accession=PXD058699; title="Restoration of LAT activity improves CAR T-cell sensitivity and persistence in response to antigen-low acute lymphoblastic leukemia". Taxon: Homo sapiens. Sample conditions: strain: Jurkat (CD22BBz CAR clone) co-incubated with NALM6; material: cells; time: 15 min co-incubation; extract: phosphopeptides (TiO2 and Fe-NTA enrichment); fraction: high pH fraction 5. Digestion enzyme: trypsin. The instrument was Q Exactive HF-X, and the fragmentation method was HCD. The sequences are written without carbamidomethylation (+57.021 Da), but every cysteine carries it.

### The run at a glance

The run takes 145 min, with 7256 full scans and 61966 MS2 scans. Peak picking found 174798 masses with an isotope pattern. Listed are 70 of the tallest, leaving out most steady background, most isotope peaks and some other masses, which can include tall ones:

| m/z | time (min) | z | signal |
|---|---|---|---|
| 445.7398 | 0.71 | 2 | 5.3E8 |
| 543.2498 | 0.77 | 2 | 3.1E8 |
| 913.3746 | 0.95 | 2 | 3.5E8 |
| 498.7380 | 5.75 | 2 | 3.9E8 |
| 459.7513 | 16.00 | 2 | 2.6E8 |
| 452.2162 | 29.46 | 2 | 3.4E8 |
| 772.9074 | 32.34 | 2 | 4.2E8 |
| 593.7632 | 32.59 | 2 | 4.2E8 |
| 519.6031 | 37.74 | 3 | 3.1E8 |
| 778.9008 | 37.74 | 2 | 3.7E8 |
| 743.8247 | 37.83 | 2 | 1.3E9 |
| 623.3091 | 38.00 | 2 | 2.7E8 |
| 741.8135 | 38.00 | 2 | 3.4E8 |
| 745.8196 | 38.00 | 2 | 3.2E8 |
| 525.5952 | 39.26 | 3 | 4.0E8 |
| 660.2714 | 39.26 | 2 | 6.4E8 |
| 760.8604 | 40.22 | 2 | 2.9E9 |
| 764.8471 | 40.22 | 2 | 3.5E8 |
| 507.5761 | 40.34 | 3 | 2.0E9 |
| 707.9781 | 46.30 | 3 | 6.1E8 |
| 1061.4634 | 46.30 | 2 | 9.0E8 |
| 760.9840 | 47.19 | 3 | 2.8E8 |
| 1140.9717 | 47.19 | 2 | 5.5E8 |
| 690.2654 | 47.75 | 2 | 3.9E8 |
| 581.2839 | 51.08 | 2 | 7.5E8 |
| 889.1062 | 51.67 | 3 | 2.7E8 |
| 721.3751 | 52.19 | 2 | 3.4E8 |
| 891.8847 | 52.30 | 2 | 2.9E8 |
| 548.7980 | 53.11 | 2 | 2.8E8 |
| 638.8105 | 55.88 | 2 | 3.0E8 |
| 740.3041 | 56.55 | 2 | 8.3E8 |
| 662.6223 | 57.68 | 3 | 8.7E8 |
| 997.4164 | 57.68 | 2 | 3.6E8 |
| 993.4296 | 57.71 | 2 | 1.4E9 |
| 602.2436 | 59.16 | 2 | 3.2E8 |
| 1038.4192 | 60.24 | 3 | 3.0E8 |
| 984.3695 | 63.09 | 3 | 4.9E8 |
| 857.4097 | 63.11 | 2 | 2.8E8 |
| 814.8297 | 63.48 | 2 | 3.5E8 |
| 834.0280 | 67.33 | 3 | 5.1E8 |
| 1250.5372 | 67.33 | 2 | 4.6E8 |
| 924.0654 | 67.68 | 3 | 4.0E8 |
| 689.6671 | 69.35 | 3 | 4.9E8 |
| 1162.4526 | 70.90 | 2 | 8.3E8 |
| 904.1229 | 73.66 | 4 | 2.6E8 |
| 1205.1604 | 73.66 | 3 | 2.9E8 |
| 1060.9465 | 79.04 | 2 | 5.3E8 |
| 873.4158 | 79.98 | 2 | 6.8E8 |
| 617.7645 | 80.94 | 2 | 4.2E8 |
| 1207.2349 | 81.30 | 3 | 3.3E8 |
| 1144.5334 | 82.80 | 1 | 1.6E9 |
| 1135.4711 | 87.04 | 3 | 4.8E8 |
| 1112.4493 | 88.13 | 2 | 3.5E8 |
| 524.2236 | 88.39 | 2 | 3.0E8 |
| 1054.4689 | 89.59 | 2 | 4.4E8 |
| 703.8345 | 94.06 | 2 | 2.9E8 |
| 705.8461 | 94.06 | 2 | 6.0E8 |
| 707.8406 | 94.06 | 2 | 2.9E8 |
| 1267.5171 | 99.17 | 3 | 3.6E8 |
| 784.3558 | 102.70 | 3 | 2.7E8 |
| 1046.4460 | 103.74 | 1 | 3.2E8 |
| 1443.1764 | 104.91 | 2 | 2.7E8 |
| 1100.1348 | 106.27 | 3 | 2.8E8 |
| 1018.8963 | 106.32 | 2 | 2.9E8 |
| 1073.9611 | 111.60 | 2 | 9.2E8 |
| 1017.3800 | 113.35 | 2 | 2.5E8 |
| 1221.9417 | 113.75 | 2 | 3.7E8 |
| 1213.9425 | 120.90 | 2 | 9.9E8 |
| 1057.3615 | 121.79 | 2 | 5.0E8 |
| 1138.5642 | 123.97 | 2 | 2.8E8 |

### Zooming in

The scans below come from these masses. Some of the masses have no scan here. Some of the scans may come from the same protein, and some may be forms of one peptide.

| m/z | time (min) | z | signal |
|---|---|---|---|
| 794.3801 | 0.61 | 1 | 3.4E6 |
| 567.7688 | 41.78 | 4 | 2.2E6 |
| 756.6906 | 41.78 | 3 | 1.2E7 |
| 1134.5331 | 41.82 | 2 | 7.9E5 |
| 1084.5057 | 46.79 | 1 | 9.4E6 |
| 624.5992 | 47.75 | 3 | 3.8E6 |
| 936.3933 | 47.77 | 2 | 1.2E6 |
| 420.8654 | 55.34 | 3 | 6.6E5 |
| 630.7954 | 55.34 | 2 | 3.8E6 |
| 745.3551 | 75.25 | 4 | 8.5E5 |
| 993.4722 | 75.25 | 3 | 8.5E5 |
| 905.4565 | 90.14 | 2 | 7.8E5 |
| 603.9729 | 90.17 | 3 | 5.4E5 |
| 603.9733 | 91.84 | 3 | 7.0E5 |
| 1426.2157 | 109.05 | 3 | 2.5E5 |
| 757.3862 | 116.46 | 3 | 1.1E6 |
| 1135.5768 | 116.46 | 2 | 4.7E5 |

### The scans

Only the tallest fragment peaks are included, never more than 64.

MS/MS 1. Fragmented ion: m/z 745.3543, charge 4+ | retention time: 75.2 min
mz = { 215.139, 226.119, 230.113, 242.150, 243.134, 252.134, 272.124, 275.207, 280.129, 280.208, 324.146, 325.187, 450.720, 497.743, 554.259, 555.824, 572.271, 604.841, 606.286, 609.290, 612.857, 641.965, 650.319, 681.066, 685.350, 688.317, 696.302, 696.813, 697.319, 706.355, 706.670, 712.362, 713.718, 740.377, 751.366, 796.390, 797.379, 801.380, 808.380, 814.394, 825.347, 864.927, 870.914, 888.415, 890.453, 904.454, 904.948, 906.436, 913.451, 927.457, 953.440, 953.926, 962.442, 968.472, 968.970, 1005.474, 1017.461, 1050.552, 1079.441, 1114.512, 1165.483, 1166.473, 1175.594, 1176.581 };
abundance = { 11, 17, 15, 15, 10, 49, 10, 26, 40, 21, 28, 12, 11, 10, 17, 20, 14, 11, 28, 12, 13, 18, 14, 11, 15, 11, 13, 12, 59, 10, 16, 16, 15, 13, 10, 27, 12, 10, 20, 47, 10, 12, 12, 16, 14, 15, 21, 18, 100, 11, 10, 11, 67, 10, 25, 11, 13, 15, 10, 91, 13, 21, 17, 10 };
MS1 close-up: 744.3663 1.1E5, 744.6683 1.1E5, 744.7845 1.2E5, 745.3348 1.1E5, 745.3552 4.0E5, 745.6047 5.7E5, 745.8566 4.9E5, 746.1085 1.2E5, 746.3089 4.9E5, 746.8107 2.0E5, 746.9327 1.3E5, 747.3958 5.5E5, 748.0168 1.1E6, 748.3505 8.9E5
Fragment matches:
- 275.207: y2
- 890.453: y7
- 1005.474: y8
- 1175.594: y10
- 962.442: y16²⁺
- 641.965: y16³⁺
- 230.113: b2
- 572.271: b6
- 685.350: b7
- 814.394: b8
- 751.366: y13-H3PO4²⁺
- 808.380: y14-H3PO4²⁺
- 864.927: y15-H3PO4²⁺
- 913.451: y16-H3PO4²⁺
- 953.440: y16-H2O²⁺
- 953.926: y16-NH3²⁺
- 1017.461: y17-H2O²⁺
- 554.259: b6-H2O
- 796.390: b8-H2O
- 797.379: b8-NH3
- 272.124: DGV internal
- 325.187: PLN internal
Matches:
1) TQDGVALEIQPLNS[+79.9663]QEGIDNEEKDKK [90%]
Source protein: Plasma membrane calcium-transporting ATPase 4 (ATP2B4, P23634)

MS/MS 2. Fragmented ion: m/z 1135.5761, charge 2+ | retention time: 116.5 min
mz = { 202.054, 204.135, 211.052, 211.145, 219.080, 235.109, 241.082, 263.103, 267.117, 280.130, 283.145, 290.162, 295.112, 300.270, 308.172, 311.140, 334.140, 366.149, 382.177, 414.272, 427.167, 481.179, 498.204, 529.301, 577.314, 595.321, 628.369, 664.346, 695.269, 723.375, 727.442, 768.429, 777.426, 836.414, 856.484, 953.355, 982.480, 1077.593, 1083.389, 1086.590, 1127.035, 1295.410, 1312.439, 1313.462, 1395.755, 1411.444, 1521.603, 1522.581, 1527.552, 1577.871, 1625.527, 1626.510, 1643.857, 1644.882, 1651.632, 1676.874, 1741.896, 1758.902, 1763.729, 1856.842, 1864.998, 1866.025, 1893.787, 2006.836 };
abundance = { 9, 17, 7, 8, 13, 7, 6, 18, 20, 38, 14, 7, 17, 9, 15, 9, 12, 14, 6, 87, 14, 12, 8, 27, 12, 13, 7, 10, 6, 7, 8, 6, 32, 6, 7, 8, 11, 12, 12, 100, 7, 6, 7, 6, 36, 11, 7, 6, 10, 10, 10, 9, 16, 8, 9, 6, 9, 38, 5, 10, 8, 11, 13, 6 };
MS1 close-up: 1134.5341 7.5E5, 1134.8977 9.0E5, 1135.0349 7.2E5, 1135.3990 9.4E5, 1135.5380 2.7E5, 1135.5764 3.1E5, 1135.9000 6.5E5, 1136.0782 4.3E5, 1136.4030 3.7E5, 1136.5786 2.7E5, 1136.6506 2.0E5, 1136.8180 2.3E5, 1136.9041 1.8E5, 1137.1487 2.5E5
Fragment matches:
- 204.135: y2
- 414.272: y4
- 529.301: y5
- 628.369: y6
- 727.442: y7
- 856.484: y8
- 1395.755: y13
- 308.172: b3
- 595.321: b6
- 1577.871: y15-H3PO4
- 1864.998: y18-H3PO4
- 290.162: b3-H2O
- 577.314: b6-H2O
- 664.346: b7-H3PO4
- 777.426: b8-H3PO4
- 723.375: b14-H3PO4²⁺
- 1643.857: b16-H3PO4
- 1758.902: b17-H3PO4
- 1086.590: p-H3PO4²⁺
- 211.145: LP internal
Matches:
1) HGISTVS[+79.9663]LPNSLQEVVDPLGK [98%]
Source protein: DENN domain-containing protein 4C (DENND4C, Q5VZ89)

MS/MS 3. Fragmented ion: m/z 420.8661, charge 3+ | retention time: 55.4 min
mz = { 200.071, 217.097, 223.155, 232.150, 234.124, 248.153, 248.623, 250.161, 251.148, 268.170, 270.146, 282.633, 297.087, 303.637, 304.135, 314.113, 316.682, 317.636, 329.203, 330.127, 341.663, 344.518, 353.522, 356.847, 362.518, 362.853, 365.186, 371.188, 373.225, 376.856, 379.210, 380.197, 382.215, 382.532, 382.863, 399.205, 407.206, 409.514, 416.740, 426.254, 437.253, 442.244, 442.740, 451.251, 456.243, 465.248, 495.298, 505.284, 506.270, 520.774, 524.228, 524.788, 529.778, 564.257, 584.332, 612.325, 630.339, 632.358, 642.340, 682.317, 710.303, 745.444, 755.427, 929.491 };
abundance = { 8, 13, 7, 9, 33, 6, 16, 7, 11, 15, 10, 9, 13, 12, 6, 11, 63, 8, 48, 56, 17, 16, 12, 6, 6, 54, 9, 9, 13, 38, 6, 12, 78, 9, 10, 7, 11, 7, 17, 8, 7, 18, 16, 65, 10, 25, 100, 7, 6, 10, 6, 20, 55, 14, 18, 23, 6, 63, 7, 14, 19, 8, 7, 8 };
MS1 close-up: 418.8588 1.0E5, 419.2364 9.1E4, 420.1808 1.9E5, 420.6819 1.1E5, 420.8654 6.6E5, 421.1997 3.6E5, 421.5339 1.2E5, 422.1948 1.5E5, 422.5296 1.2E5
Fragment matches:
- 268.170: y2
- 382.215: y3
- 495.298: y4
- 248.153: y4²⁺
- 632.358: y5
- 316.682: y5²⁺
- 745.444: y6
- 373.225: y6²⁺
- 416.740: y7²⁺
- 250.161: y2-H2O
- 365.186: y3-NH3
- 451.251: y8-H3PO4²⁺
- 524.788: y9-H3PO4²⁺
- 234.124: a2
- 223.155: LH-CO internal
- 251.148: LH internal
Matches:
1) NFS[+79.9663]SLHLNSR[+6.0201] [95%]
Source protein: Mitogen-activated protein kinase kinase kinase 20 (MAP3K20, Q9NYL2)

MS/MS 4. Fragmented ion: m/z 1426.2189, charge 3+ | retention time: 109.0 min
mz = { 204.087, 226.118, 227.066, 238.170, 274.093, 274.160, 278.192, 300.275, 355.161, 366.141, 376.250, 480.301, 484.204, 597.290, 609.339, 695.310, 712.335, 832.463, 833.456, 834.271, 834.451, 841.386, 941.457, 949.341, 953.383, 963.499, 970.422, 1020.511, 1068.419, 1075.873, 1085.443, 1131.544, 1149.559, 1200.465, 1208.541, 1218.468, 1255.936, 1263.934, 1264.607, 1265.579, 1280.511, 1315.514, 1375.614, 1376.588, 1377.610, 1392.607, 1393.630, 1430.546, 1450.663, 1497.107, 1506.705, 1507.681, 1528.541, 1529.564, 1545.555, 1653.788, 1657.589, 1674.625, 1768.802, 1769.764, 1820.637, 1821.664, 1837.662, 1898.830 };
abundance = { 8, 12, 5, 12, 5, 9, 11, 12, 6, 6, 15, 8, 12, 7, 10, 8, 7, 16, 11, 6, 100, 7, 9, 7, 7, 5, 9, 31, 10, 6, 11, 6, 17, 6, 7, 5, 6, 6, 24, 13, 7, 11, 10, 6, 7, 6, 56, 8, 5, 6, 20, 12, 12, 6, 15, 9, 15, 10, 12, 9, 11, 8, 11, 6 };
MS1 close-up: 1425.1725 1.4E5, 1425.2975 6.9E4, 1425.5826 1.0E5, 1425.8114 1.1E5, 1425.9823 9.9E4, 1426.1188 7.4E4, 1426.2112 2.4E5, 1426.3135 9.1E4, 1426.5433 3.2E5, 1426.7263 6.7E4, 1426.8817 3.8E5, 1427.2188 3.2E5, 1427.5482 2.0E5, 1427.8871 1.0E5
Fragment matches:
- 238.170: y2
- 480.301: y4
- 609.339: y5
- 834.451: y7
- 963.499: y8
- 1020.511: y9
- 1149.559: y10
- 1264.607: y11
- 1393.630: y12
- 1506.705: y13
- 1653.788: y14
- 1768.802: y15
- 712.335: b5
- 841.386: b6
- 970.422: b7
- 1085.443: b8
- 1200.465: b9
- 1315.514: b10
- 1430.546: b11
- 1545.555: b12
- 1674.625: b13
- 1837.662: b14
- 1657.589: b26²⁺
- 1131.544: y10-H2O
- 1375.614: y12-H2O
- 1376.588: y12-NH3
- 274.160: b2-NH3
- 695.310: b5-NH3
- 953.383: b7-NH3
- 1068.419: b8-NH3
- 1528.541: b12-NH3
- 1820.637: b14-NH3
- 1075.873: b17-H3PO4²⁺
- 226.118: PQ internal
- 355.161: EPQ internal
- 484.204: EPQE internal
- 597.290: PQEEI internal
Matches:
1) QR[+6.0201]EYEEEDDDDDEYDS[+79.9663]EMEDFIEDEGEPQEEISK[+4.0251] [90%]
Source protein: Protein SPT2 homolog (SPTY2D1, Q68D10)

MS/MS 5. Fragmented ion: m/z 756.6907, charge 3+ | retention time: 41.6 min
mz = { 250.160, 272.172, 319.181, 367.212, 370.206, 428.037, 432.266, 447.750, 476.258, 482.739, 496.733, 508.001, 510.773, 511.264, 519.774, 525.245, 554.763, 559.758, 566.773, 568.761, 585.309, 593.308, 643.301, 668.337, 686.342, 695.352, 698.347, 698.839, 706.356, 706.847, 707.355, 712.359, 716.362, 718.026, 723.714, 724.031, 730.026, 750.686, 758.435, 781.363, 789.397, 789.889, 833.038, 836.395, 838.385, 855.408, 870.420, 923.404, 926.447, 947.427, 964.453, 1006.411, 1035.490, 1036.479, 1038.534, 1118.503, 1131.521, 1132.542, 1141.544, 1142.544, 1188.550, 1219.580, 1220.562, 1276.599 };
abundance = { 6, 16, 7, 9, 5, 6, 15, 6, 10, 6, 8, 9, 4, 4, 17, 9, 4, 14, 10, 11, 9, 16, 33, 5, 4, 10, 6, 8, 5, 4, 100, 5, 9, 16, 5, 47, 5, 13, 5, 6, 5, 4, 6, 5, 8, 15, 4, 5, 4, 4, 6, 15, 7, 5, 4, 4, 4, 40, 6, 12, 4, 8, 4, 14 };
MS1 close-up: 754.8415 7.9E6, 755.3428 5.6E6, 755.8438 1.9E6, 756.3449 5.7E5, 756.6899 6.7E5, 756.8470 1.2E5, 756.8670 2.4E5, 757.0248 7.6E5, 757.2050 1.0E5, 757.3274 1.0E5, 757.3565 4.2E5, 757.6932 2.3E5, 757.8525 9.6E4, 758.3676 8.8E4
Fragment matches:
- 367.212: y3
- 593.308: y5
- 707.355: y6
- 836.395: y7
- 964.453: y8
- 1035.490: y9
- 1132.542: y10
- 566.773: y10²⁺
- 1219.580: y11
- 1276.599: y12
- 926.447: y17²⁺
- 250.160: b2
- 855.408: b7
- 496.733: b8²⁺
- 525.245: b9²⁺
- 568.761: b10²⁺
- 781.363: b14²⁺
- 838.385: b15²⁺
- 947.427: y8-NH3
- 319.181: b3-H3PO4
- 432.266: b4-H3PO4
- 447.750: b8-H3PO4²⁺
- 476.258: b9-H3PO4²⁺
- 1038.534: b10-H3PO4
- 1118.503: b10-H2O
- 519.774: b10-H3PO4²⁺
- 559.758: b10-H2O²⁺
- 789.397: b15-H3PO4²⁺
- 724.031: p-H3PO4³⁺
- 750.686: p-H2O³⁺
Matches:
1) R[+6.0201]SS[+79.9663]LPLDHGSPAQENPESEK[+4.0251] [85%]
2) R[+6.0201]S[+79.9663]SLPLDHGSPAQENPESEK[+4.0251] [15%]
Source protein: DENN domain-containing protein 4C (DENND4C, Q5VZ89)

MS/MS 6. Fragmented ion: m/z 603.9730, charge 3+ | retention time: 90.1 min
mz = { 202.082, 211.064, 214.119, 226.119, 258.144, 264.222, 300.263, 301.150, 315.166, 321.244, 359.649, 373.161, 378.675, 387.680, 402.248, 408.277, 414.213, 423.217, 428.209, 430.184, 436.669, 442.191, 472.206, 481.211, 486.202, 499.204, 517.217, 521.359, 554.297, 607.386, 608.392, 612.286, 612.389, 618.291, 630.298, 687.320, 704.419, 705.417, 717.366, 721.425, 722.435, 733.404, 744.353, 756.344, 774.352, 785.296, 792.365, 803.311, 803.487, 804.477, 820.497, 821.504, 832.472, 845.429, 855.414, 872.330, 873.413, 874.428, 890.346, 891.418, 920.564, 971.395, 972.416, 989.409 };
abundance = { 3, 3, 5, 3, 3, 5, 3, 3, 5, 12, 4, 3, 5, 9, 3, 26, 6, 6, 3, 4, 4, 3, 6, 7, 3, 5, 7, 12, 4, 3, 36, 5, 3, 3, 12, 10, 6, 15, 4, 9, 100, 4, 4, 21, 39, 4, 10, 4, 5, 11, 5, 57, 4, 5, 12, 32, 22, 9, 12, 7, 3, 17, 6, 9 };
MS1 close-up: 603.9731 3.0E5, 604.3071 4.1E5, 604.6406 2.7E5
Fragment matches:
- 264.222: y2
- 321.244: y3
- 408.277: y4
- 521.359: y5
- 608.392: y6
- 722.435: y7
- 821.504: y8
- 920.564: y9
- 803.311: b8
- 890.346: b9
- 989.409: b10
- 704.419: y7-H2O
- 803.487: y8-H2O
- 804.477: y8-NH3
- 402.248: y8-H2O²⁺
- 785.296: b8-H2O
- 792.365: b9-H3PO4
- 872.330: b9-H2O
- 436.669: b9-H2O²⁺
- 971.395: b10-H2O
- 486.202: b10-H2O²⁺
- 202.082: NS internal
- 214.119: VN internal
- 258.144: LGS internal
- 301.150: VNS internal
- 315.166: NSL internal
Matches:
1) SSPHGS[+79.9663]LGSVVNSLSGLK[+4.0251] [70%]
2) SS[+79.9663]PHGSLGSVVNSLSGLK[+4.0251] [25%]
Source protein: DENN domain-containing protein 4C (DENND4C, Q5VZ89)

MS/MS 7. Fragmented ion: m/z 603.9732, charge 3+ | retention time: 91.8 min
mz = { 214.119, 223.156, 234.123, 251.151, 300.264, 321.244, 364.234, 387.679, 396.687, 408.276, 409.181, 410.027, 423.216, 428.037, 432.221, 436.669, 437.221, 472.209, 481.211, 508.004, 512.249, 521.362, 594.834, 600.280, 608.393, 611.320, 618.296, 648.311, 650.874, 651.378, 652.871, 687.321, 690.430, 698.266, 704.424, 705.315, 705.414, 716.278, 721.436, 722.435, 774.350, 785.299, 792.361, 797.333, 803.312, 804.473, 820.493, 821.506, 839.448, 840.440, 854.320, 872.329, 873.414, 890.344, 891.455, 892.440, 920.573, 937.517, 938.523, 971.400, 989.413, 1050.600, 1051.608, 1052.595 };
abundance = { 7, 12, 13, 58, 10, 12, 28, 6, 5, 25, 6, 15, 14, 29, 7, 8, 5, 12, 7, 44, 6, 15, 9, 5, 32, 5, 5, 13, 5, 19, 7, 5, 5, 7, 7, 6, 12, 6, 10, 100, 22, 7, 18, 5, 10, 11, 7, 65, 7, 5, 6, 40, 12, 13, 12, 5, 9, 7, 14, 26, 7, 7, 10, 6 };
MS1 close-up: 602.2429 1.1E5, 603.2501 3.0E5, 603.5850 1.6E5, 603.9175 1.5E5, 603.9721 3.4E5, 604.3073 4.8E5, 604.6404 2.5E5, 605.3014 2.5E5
Fragment matches:
- 321.244: y3
- 408.276: y4
- 521.362: y5
- 608.393: y6
- 722.435: y7
- 821.506: y8
- 920.573: y9
- 409.181: b4
- 803.312: b8
- 890.344: b9
- 989.413: b10
- 704.424: y7-H2O
- 705.414: y7-NH3
- 804.473: y8-NH3
- 648.311: b7-H3PO4
- 785.299: b8-H2O
- 792.361: b9-H3PO4
- 872.329: b9-H2O
- 396.687: b9-H3PO4²⁺
- 436.669: b9-H2O²⁺
- 971.400: b10-H2O
- 214.119: VN internal
Matches:
1) SSPHGS[+79.9663]LGSVVNSLSGLK[+4.0251] [70%]
2) SS[+79.9663]PHGSLGSVVNSLSGLK[+4.0251] [25%]
Source protein: DENN domain-containing protein 4C (DENND4C, Q5VZ89)

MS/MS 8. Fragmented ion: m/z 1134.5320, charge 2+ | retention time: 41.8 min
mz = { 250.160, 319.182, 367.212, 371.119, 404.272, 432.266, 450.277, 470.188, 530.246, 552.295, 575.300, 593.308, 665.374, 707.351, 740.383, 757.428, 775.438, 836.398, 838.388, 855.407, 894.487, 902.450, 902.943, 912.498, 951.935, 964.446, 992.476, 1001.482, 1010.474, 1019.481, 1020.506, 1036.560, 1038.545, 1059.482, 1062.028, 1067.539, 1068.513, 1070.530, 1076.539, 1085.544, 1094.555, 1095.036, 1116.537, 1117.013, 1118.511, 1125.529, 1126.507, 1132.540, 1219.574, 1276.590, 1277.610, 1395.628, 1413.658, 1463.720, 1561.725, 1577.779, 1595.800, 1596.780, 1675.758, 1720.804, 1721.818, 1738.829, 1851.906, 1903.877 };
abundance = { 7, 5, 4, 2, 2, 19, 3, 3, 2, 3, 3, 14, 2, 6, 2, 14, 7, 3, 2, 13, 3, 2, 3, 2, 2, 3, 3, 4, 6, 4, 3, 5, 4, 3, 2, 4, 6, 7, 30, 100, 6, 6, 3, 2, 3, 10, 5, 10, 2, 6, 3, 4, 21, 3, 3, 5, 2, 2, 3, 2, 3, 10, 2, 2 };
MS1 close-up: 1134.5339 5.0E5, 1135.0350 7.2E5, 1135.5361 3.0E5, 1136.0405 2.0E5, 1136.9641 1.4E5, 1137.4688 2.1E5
The same neutral mass as scan 5, in a different charge state and at about the same time. Recurring here: scan 5's y3, y5, y6, y7, y8, y10, y11 and y12.
Fragment matches:
- 367.212: y3
- 593.308: y5
- 707.351: y6
- 836.398: y7
- 964.446: y8
- 1132.540: y10
- 1219.574: y11
- 1276.590: y12
- 1413.658: y13
- 1738.829: y16
- 1851.906: y17
- 250.160: b2
- 530.246: b4
- 740.383: b6
- 855.407: b7
- 992.476: b8
- 1561.725: b14
- 1675.758: b15
- 838.388: b15²⁺
- 1059.482: b19²⁺
- 575.300: y5-H2O
- 1395.628: y13-H2O
- 1720.804: y16-H2O
- 1721.818: y16-NH3
- 319.182: b3-H3PO4
- 432.266: b4-H3PO4
- 757.428: b7-H3PO4
- 894.487: b8-H3PO4
- 1038.545: b10-H3PO4
- 1118.511: b10-H2O
- 1463.720: b14-H3PO4
- 1577.779: b15-H3PO4
- 902.450: b17-H3PO4²⁺
- 1010.474: b19-H3PO4²⁺
- 1085.544: p-H3PO4²⁺
- 1125.529: p-H2O²⁺
- 470.188: ENPE internal
Matches:
1) R[+6.0201]SS[+79.9663]LPLDHGSPAQENPESEK[+4.0251] [75%]
2) R[+6.0201]S[+79.9663]SLPLDHGSPAQENPESEK[+4.0251] [25%]
Source protein: DENN domain-containing protein 4C (DENND4C, Q5VZ89)

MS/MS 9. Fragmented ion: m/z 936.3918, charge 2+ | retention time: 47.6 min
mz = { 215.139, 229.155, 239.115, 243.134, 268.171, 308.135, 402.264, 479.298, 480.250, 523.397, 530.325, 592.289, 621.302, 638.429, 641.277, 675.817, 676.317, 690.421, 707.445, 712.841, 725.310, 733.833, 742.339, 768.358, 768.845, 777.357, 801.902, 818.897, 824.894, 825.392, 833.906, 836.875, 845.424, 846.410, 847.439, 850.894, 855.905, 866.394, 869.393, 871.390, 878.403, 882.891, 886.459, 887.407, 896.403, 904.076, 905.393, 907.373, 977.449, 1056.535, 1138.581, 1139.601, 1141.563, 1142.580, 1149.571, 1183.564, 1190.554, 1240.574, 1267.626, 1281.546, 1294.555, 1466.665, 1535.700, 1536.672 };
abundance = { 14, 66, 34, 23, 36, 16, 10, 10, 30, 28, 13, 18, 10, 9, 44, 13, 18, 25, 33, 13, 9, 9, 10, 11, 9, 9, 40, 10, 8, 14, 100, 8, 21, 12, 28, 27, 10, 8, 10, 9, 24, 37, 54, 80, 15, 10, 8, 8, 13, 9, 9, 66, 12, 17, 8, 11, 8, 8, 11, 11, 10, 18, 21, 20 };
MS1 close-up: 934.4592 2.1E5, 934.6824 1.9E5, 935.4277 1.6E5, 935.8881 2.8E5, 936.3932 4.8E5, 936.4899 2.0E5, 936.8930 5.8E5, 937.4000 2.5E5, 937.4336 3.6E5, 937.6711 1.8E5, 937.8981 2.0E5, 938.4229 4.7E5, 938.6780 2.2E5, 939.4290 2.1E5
Fragment matches:
- 268.171: y2
- 480.250: y4
- 977.449: y8
- 1190.554: y10
- 1466.665: y12
- 733.833: y12²⁺
- 239.115: b2
- 725.310: y12-NH3²⁺
- 1535.700: y13-H3PO4
- 768.358: y13-H3PO4²⁺
- 836.875: y14-H3PO4²⁺
- 308.135: b3-H3PO4
- 1294.555: b11-H3PO4
- 887.407: p-H3PO4²⁺
Matches:
1) THS[+79.9663]FENVSCHLPDSR[+6.0201] [95%]
Source protein: DENN domain-containing protein 4C (DENND4C, Q5VZ89)

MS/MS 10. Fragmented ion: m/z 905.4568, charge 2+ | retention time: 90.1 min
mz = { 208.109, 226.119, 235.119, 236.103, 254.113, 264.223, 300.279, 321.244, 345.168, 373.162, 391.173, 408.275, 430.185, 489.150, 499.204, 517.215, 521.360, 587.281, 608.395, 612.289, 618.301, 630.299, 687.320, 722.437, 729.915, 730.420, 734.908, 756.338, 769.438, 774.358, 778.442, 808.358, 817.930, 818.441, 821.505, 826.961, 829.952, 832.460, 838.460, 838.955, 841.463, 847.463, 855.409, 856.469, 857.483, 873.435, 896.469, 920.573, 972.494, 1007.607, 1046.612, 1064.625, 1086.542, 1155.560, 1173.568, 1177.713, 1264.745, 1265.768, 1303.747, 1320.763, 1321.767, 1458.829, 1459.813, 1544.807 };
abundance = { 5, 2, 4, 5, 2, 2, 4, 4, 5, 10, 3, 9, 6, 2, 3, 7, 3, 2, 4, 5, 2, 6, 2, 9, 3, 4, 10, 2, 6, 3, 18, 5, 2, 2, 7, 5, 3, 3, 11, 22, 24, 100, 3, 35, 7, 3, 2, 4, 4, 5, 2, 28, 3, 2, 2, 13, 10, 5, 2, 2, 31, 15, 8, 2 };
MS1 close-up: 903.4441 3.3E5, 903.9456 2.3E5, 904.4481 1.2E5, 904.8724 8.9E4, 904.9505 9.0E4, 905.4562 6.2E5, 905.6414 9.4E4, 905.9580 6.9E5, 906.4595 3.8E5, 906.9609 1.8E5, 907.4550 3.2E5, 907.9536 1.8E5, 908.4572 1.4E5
Fragment matches:
- 264.223: y2
- 321.244: y3
- 408.275: y4
- 521.360: y5
- 608.395: y6
- 722.437: y7
- 821.505: y8
- 920.573: y9
- 1007.607: y10
- 1064.625: y11
- 1177.713: y12
- 1264.745: y13
- 1321.767: y14
- 1458.829: y15
- 729.915: y15²⁺
- 778.442: y16²⁺
- 489.150: b4
- 1046.612: y11-H2O
- 1303.747: y14-H2O
- 769.438: y16-H2O²⁺
- 254.113: b3-H3PO4
- 391.173: b4-H3PO4
- 856.469: p-H3PO4²⁺
- 235.119: PH internal
- 730.420: y15²⁺ isotope
Matches:
1) S[+79.9663]SPHGSLGSVVNSLSGLK[+4.0251] [60%]
2) SS[+79.9663]PHGSLGSVVNSLSGLK[+4.0251] [40%]
Source protein: DENN domain-containing protein 4C (DENND4C, Q5VZ89)

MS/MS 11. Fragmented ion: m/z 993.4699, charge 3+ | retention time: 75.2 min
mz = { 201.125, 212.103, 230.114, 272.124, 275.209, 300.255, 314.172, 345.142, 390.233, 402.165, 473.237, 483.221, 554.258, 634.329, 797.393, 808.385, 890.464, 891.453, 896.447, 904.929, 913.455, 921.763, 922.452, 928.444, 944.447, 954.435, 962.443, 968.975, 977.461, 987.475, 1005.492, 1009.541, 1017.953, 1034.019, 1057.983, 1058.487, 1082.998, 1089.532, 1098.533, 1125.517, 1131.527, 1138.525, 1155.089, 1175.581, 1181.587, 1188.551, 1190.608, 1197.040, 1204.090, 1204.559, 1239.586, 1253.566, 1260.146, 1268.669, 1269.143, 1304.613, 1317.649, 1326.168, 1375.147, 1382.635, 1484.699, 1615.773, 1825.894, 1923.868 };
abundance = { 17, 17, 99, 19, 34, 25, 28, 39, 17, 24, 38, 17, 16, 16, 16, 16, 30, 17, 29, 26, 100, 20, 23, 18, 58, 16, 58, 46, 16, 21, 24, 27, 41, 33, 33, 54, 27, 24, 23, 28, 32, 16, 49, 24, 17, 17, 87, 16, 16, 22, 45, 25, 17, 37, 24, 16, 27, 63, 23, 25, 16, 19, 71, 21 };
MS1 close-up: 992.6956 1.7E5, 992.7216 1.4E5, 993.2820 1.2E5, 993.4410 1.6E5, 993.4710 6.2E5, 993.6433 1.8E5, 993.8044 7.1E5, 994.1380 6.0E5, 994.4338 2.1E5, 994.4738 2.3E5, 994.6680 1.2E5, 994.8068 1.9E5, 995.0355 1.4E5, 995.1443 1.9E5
The same neutral mass as scan 1, at another charge and at about the same time. Shared peaks include scan 1's b2, y2, y7, y8, y10 and y16²⁺.
Fragment matches:
- 275.209: y2
- 390.233: y3
- 890.464: y7
- 1005.492: y8
- 1175.581: y10
- 1304.613: y11
- 1923.868: y16
- 962.443: y16²⁺
- 1082.998: y18²⁺
- 1204.090: y20²⁺
- 1239.586: y21²⁺
- 1317.649: y23²⁺
- 1375.147: y24²⁺
- 230.114: b2
- 345.142: b3
- 402.165: b4
- 1615.773: y14-H3PO4
- 808.385: y14-H3PO4²⁺
- 1825.894: y16-H3PO4
- 913.455: y16-H3PO4²⁺
- 977.461: y17-H3PO4²⁺
- 1017.953: y17-NH3²⁺
- 1034.019: y18-H3PO4²⁺
- 1098.533: y19-H3PO4²⁺
- 1138.525: y19-H2O²⁺
- 1155.089: y20-H3PO4²⁺
- 1190.608: y21-H3PO4²⁺
- 1268.669: y23-H3PO4²⁺
- 1326.168: y24-H3PO4²⁺
- 212.103: b2-H2O
- 483.221: b5-H2O
- 554.258: b6-H2O
- 987.475: p-H2O³⁺
- 272.124: DGV internal
- 314.172: ALE internal
Matches:
1) TQDGVALEIQPLNS[+79.9663]QEGIDNEEKDKK [99%]
Source protein: Plasma membrane calcium-transporting ATPase 4 (ATP2B4, P23634)

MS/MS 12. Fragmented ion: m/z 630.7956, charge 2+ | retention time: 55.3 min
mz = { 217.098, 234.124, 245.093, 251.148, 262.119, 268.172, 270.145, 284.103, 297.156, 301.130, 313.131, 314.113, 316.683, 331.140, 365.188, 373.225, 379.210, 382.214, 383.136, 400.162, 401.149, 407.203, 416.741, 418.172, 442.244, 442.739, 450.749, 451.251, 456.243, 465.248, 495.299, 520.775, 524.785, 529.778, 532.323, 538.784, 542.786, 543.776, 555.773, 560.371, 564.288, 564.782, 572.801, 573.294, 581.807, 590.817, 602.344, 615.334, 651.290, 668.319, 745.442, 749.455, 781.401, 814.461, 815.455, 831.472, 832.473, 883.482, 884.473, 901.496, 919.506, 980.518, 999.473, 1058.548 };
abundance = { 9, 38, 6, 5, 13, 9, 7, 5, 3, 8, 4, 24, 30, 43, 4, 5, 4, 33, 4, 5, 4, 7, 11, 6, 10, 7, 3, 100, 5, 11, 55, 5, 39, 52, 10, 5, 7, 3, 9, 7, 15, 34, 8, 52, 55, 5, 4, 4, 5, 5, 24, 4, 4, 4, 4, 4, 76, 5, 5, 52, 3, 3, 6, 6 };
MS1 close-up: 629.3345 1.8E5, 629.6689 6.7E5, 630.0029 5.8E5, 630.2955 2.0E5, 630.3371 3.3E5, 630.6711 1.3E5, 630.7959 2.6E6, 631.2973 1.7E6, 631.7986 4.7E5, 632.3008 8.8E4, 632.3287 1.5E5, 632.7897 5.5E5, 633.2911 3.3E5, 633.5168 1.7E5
Same neutral mass as scan 3, in a different charge state and at about the same time. The peaks in common include that scan's y2, y3, y4, y5²⁺, y6, y6²⁺ and y7²⁺.
Fragment matches:
- 268.172: y2
- 382.214: y3
- 495.299: y4
- 316.683: y5²⁺
- 745.442: y6
- 373.225: y6²⁺
- 832.473: y7
- 416.741: y7²⁺
- 999.473: y8
- 262.119: b2
- 251.148: y2-NH3
- 365.188: y3-NH3
- 615.334: y5-NH3
- 814.461: y7-H2O
- 815.455: y7-NH3
- 901.496: y8-H3PO4
- 451.251: y8-H3PO4²⁺
- 524.785: y9-H3PO4²⁺
- 245.093: b2-NH3
- 331.140: b3-H3PO4
- 418.172: b4-H3PO4
- 668.319: b6-H3PO4
- 781.401: b7-H3PO4
- 234.124: a2
- 581.807: p-H3PO4²⁺
Matches:
1) NFS[+79.9663]SLHLNSR[+6.0201] [99%]
Source protein: Mitogen-activated protein kinase kinase kinase 20 (MAP3K20, Q9NYL2)

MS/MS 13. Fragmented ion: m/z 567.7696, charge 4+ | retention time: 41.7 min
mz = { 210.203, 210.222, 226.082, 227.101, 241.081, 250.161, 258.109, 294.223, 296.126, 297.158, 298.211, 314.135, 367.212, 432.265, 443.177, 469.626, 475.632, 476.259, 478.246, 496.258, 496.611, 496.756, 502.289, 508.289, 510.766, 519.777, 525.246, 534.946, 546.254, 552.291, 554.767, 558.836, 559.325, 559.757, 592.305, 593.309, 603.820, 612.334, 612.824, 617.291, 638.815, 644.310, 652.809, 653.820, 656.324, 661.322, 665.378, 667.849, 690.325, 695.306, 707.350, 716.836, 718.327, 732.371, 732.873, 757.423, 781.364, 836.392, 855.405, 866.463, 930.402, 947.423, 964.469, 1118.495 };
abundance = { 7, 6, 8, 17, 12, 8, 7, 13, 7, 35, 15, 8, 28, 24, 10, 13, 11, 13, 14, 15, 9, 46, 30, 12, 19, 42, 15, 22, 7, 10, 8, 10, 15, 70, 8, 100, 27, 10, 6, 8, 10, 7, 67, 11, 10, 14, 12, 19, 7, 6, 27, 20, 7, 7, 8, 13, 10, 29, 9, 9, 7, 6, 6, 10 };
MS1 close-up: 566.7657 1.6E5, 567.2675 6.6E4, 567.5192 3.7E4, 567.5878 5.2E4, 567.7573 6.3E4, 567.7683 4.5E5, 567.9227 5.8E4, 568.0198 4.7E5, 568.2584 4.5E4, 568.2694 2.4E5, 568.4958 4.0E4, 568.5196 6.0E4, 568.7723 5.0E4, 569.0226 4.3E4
Same neutral mass as scan 5, in a different charge state and at about the same time. The peaks in common include scan 5's b2, b7, b9²⁺, b14²⁺, y3, y5, y6 and y7.
Fragment matches:
- 367.212: y3
- 496.258: y4
- 593.309: y5
- 297.158: y5²⁺
- 707.350: y6
- 836.392: y7
- 250.161: b2
- 855.405: b7
- 525.246: b9²⁺
- 617.291: b11²⁺
- 652.809: b12²⁺
- 716.836: b13²⁺
- 781.364: b14²⁺
- 478.246: y4-H2O
- 690.325: y6-NH3
- 947.423: y8-NH3
- 432.265: b4-H3PO4
- 757.423: b7-H3PO4
- 476.259: b9-H3PO4²⁺
- 1118.495: b10-H2O
- 519.777: b10-H3PO4²⁺
- 559.757: b10-H2O²⁺
- 603.820: b12-H3PO4²⁺
- 667.849: b13-H3PO4²⁺
- 732.371: b14-H3PO4²⁺
- 227.101: PE internal
- 258.109: QE internal
- 296.126: PES-H2O internal
- 314.135: PES internal
- 443.177: PESE internal
- 732.873: b14-H3PO4²⁺ isotope
Matches:
1) R[+6.0201]SS[+79.9663]LPLDHGSPAQENPESEK[+4.0251] [90%]
2) R[+6.0201]S[+79.9663]SLPLDHGSPAQENPESEK[+4.0251] [5%]
Source protein: DENN domain-containing protein 4C (DENND4C, Q5VZ89)

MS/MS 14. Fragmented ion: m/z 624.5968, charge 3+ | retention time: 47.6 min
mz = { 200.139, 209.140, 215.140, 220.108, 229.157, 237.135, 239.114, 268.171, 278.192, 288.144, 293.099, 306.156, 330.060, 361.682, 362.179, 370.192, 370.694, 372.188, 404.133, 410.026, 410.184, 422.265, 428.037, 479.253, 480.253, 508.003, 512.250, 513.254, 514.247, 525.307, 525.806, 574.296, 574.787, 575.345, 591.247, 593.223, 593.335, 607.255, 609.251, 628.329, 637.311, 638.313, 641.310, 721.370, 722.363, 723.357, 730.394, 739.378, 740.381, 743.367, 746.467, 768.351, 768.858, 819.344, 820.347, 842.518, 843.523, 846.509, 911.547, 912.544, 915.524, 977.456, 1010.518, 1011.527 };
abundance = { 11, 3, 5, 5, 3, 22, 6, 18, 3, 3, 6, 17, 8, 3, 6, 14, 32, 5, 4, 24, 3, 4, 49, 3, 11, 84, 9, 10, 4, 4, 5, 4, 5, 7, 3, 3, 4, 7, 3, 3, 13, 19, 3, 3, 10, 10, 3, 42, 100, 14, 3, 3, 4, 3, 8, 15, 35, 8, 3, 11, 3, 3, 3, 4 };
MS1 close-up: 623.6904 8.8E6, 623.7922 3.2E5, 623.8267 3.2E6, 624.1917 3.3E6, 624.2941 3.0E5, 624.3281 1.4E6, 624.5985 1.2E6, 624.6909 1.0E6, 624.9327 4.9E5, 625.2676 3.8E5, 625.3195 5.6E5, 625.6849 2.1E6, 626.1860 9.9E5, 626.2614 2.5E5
Fragment matches:
- 268.171: y2
- 480.253: y4
- 593.335: y5
- 730.394: y6
- 977.456: y8
- 239.114: b2
- 768.351: y13-H3PO4²⁺
- 591.247: b10-H3PO4²⁺
- 768.858: y13-H3PO4²⁺ isotope
Matches:
1) THS[+79.9663]FENVSCHLPDSR[+6.0201] [30%]
2) THSFENVS[+79.9663]CHLPDSR[+6.0201] [20%]
3) another sequence or form [50%]
Source protein: DENN domain-containing protein 4C (DENND4C, Q5VZ89), if the peptide is right

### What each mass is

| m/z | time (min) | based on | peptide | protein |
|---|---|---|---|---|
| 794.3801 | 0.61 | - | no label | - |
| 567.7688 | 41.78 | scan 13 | R[+6.0201]SS[+79.9663]LPLDHGSPAQENPESEK[+4.0251] (site uncertain) | DENND4C |
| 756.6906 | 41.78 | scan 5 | R[+6.0201]SS[+79.9663]LPLDHGSPAQENPESEK[+4.0251] (site uncertain) | DENND4C |
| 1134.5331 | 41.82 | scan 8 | R[+6.0201]SS[+79.9663]LPLDHGSPAQENPESEK[+4.0251] (site uncertain) | DENND4C |
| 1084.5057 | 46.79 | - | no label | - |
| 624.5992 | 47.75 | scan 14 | THS[+79.9663]FENVSCHLPDSR[+6.0201] (only a guess) | DENND4C, if the peptide is right |
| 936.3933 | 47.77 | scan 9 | THS[+79.9663]FENVSCHLPDSR[+6.0201] | DENND4C |
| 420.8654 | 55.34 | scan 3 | NFS[+79.9663]SLHLNSR[+6.0201] | MAP3K20 |
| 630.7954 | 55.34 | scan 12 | NFS[+79.9663]SLHLNSR[+6.0201] | MAP3K20 |
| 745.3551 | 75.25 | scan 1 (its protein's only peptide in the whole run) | TQDGVALEIQPLNS[+79.9663]QEGIDNEEKDKK | ATP2B4 (rests on one peptide) |
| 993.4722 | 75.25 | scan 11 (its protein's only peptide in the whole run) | TQDGVALEIQPLNS[+79.9663]QEGIDNEEKDKK | ATP2B4 (rests on one peptide) |
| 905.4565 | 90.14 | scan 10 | S[+79.9663]SPHGSLGSVVNSLSGLK[+4.0251] (site uncertain) | DENND4C |
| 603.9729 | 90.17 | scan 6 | SSPHGS[+79.9663]LGSVVNSLSGLK[+4.0251] (site uncertain) | DENND4C |
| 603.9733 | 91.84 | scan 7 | SSPHGS[+79.9663]LGSVVNSLSGLK[+4.0251] (site uncertain) | DENND4C |
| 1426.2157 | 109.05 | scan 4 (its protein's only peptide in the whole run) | QR[+6.0201]EYEEEDDDDDEYDS[+79.9663]EMEDFIEDEGEPQEEISK[+4.0251] | SPTY2D1 (rests on one peptide) |
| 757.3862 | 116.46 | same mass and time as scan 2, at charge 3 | HGISTVS[+79.9663]LPNSLQEVVDPLGK | DENND4C |
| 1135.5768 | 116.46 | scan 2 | HGISTVS[+79.9663]LPNSLQEVVDPLGK | DENND4C |

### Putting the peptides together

- Scans 2, 5, 6, 7, 8, 9, 10 and 13: 4 peptides of DENN domain-containing protein 4C (DENND4C, Q5VZ89). These scans cover residues 1097-1111, 1276-1295, 1332-1349 and 1656-1676 of its 1909 residues. Scan 14 may belong here too.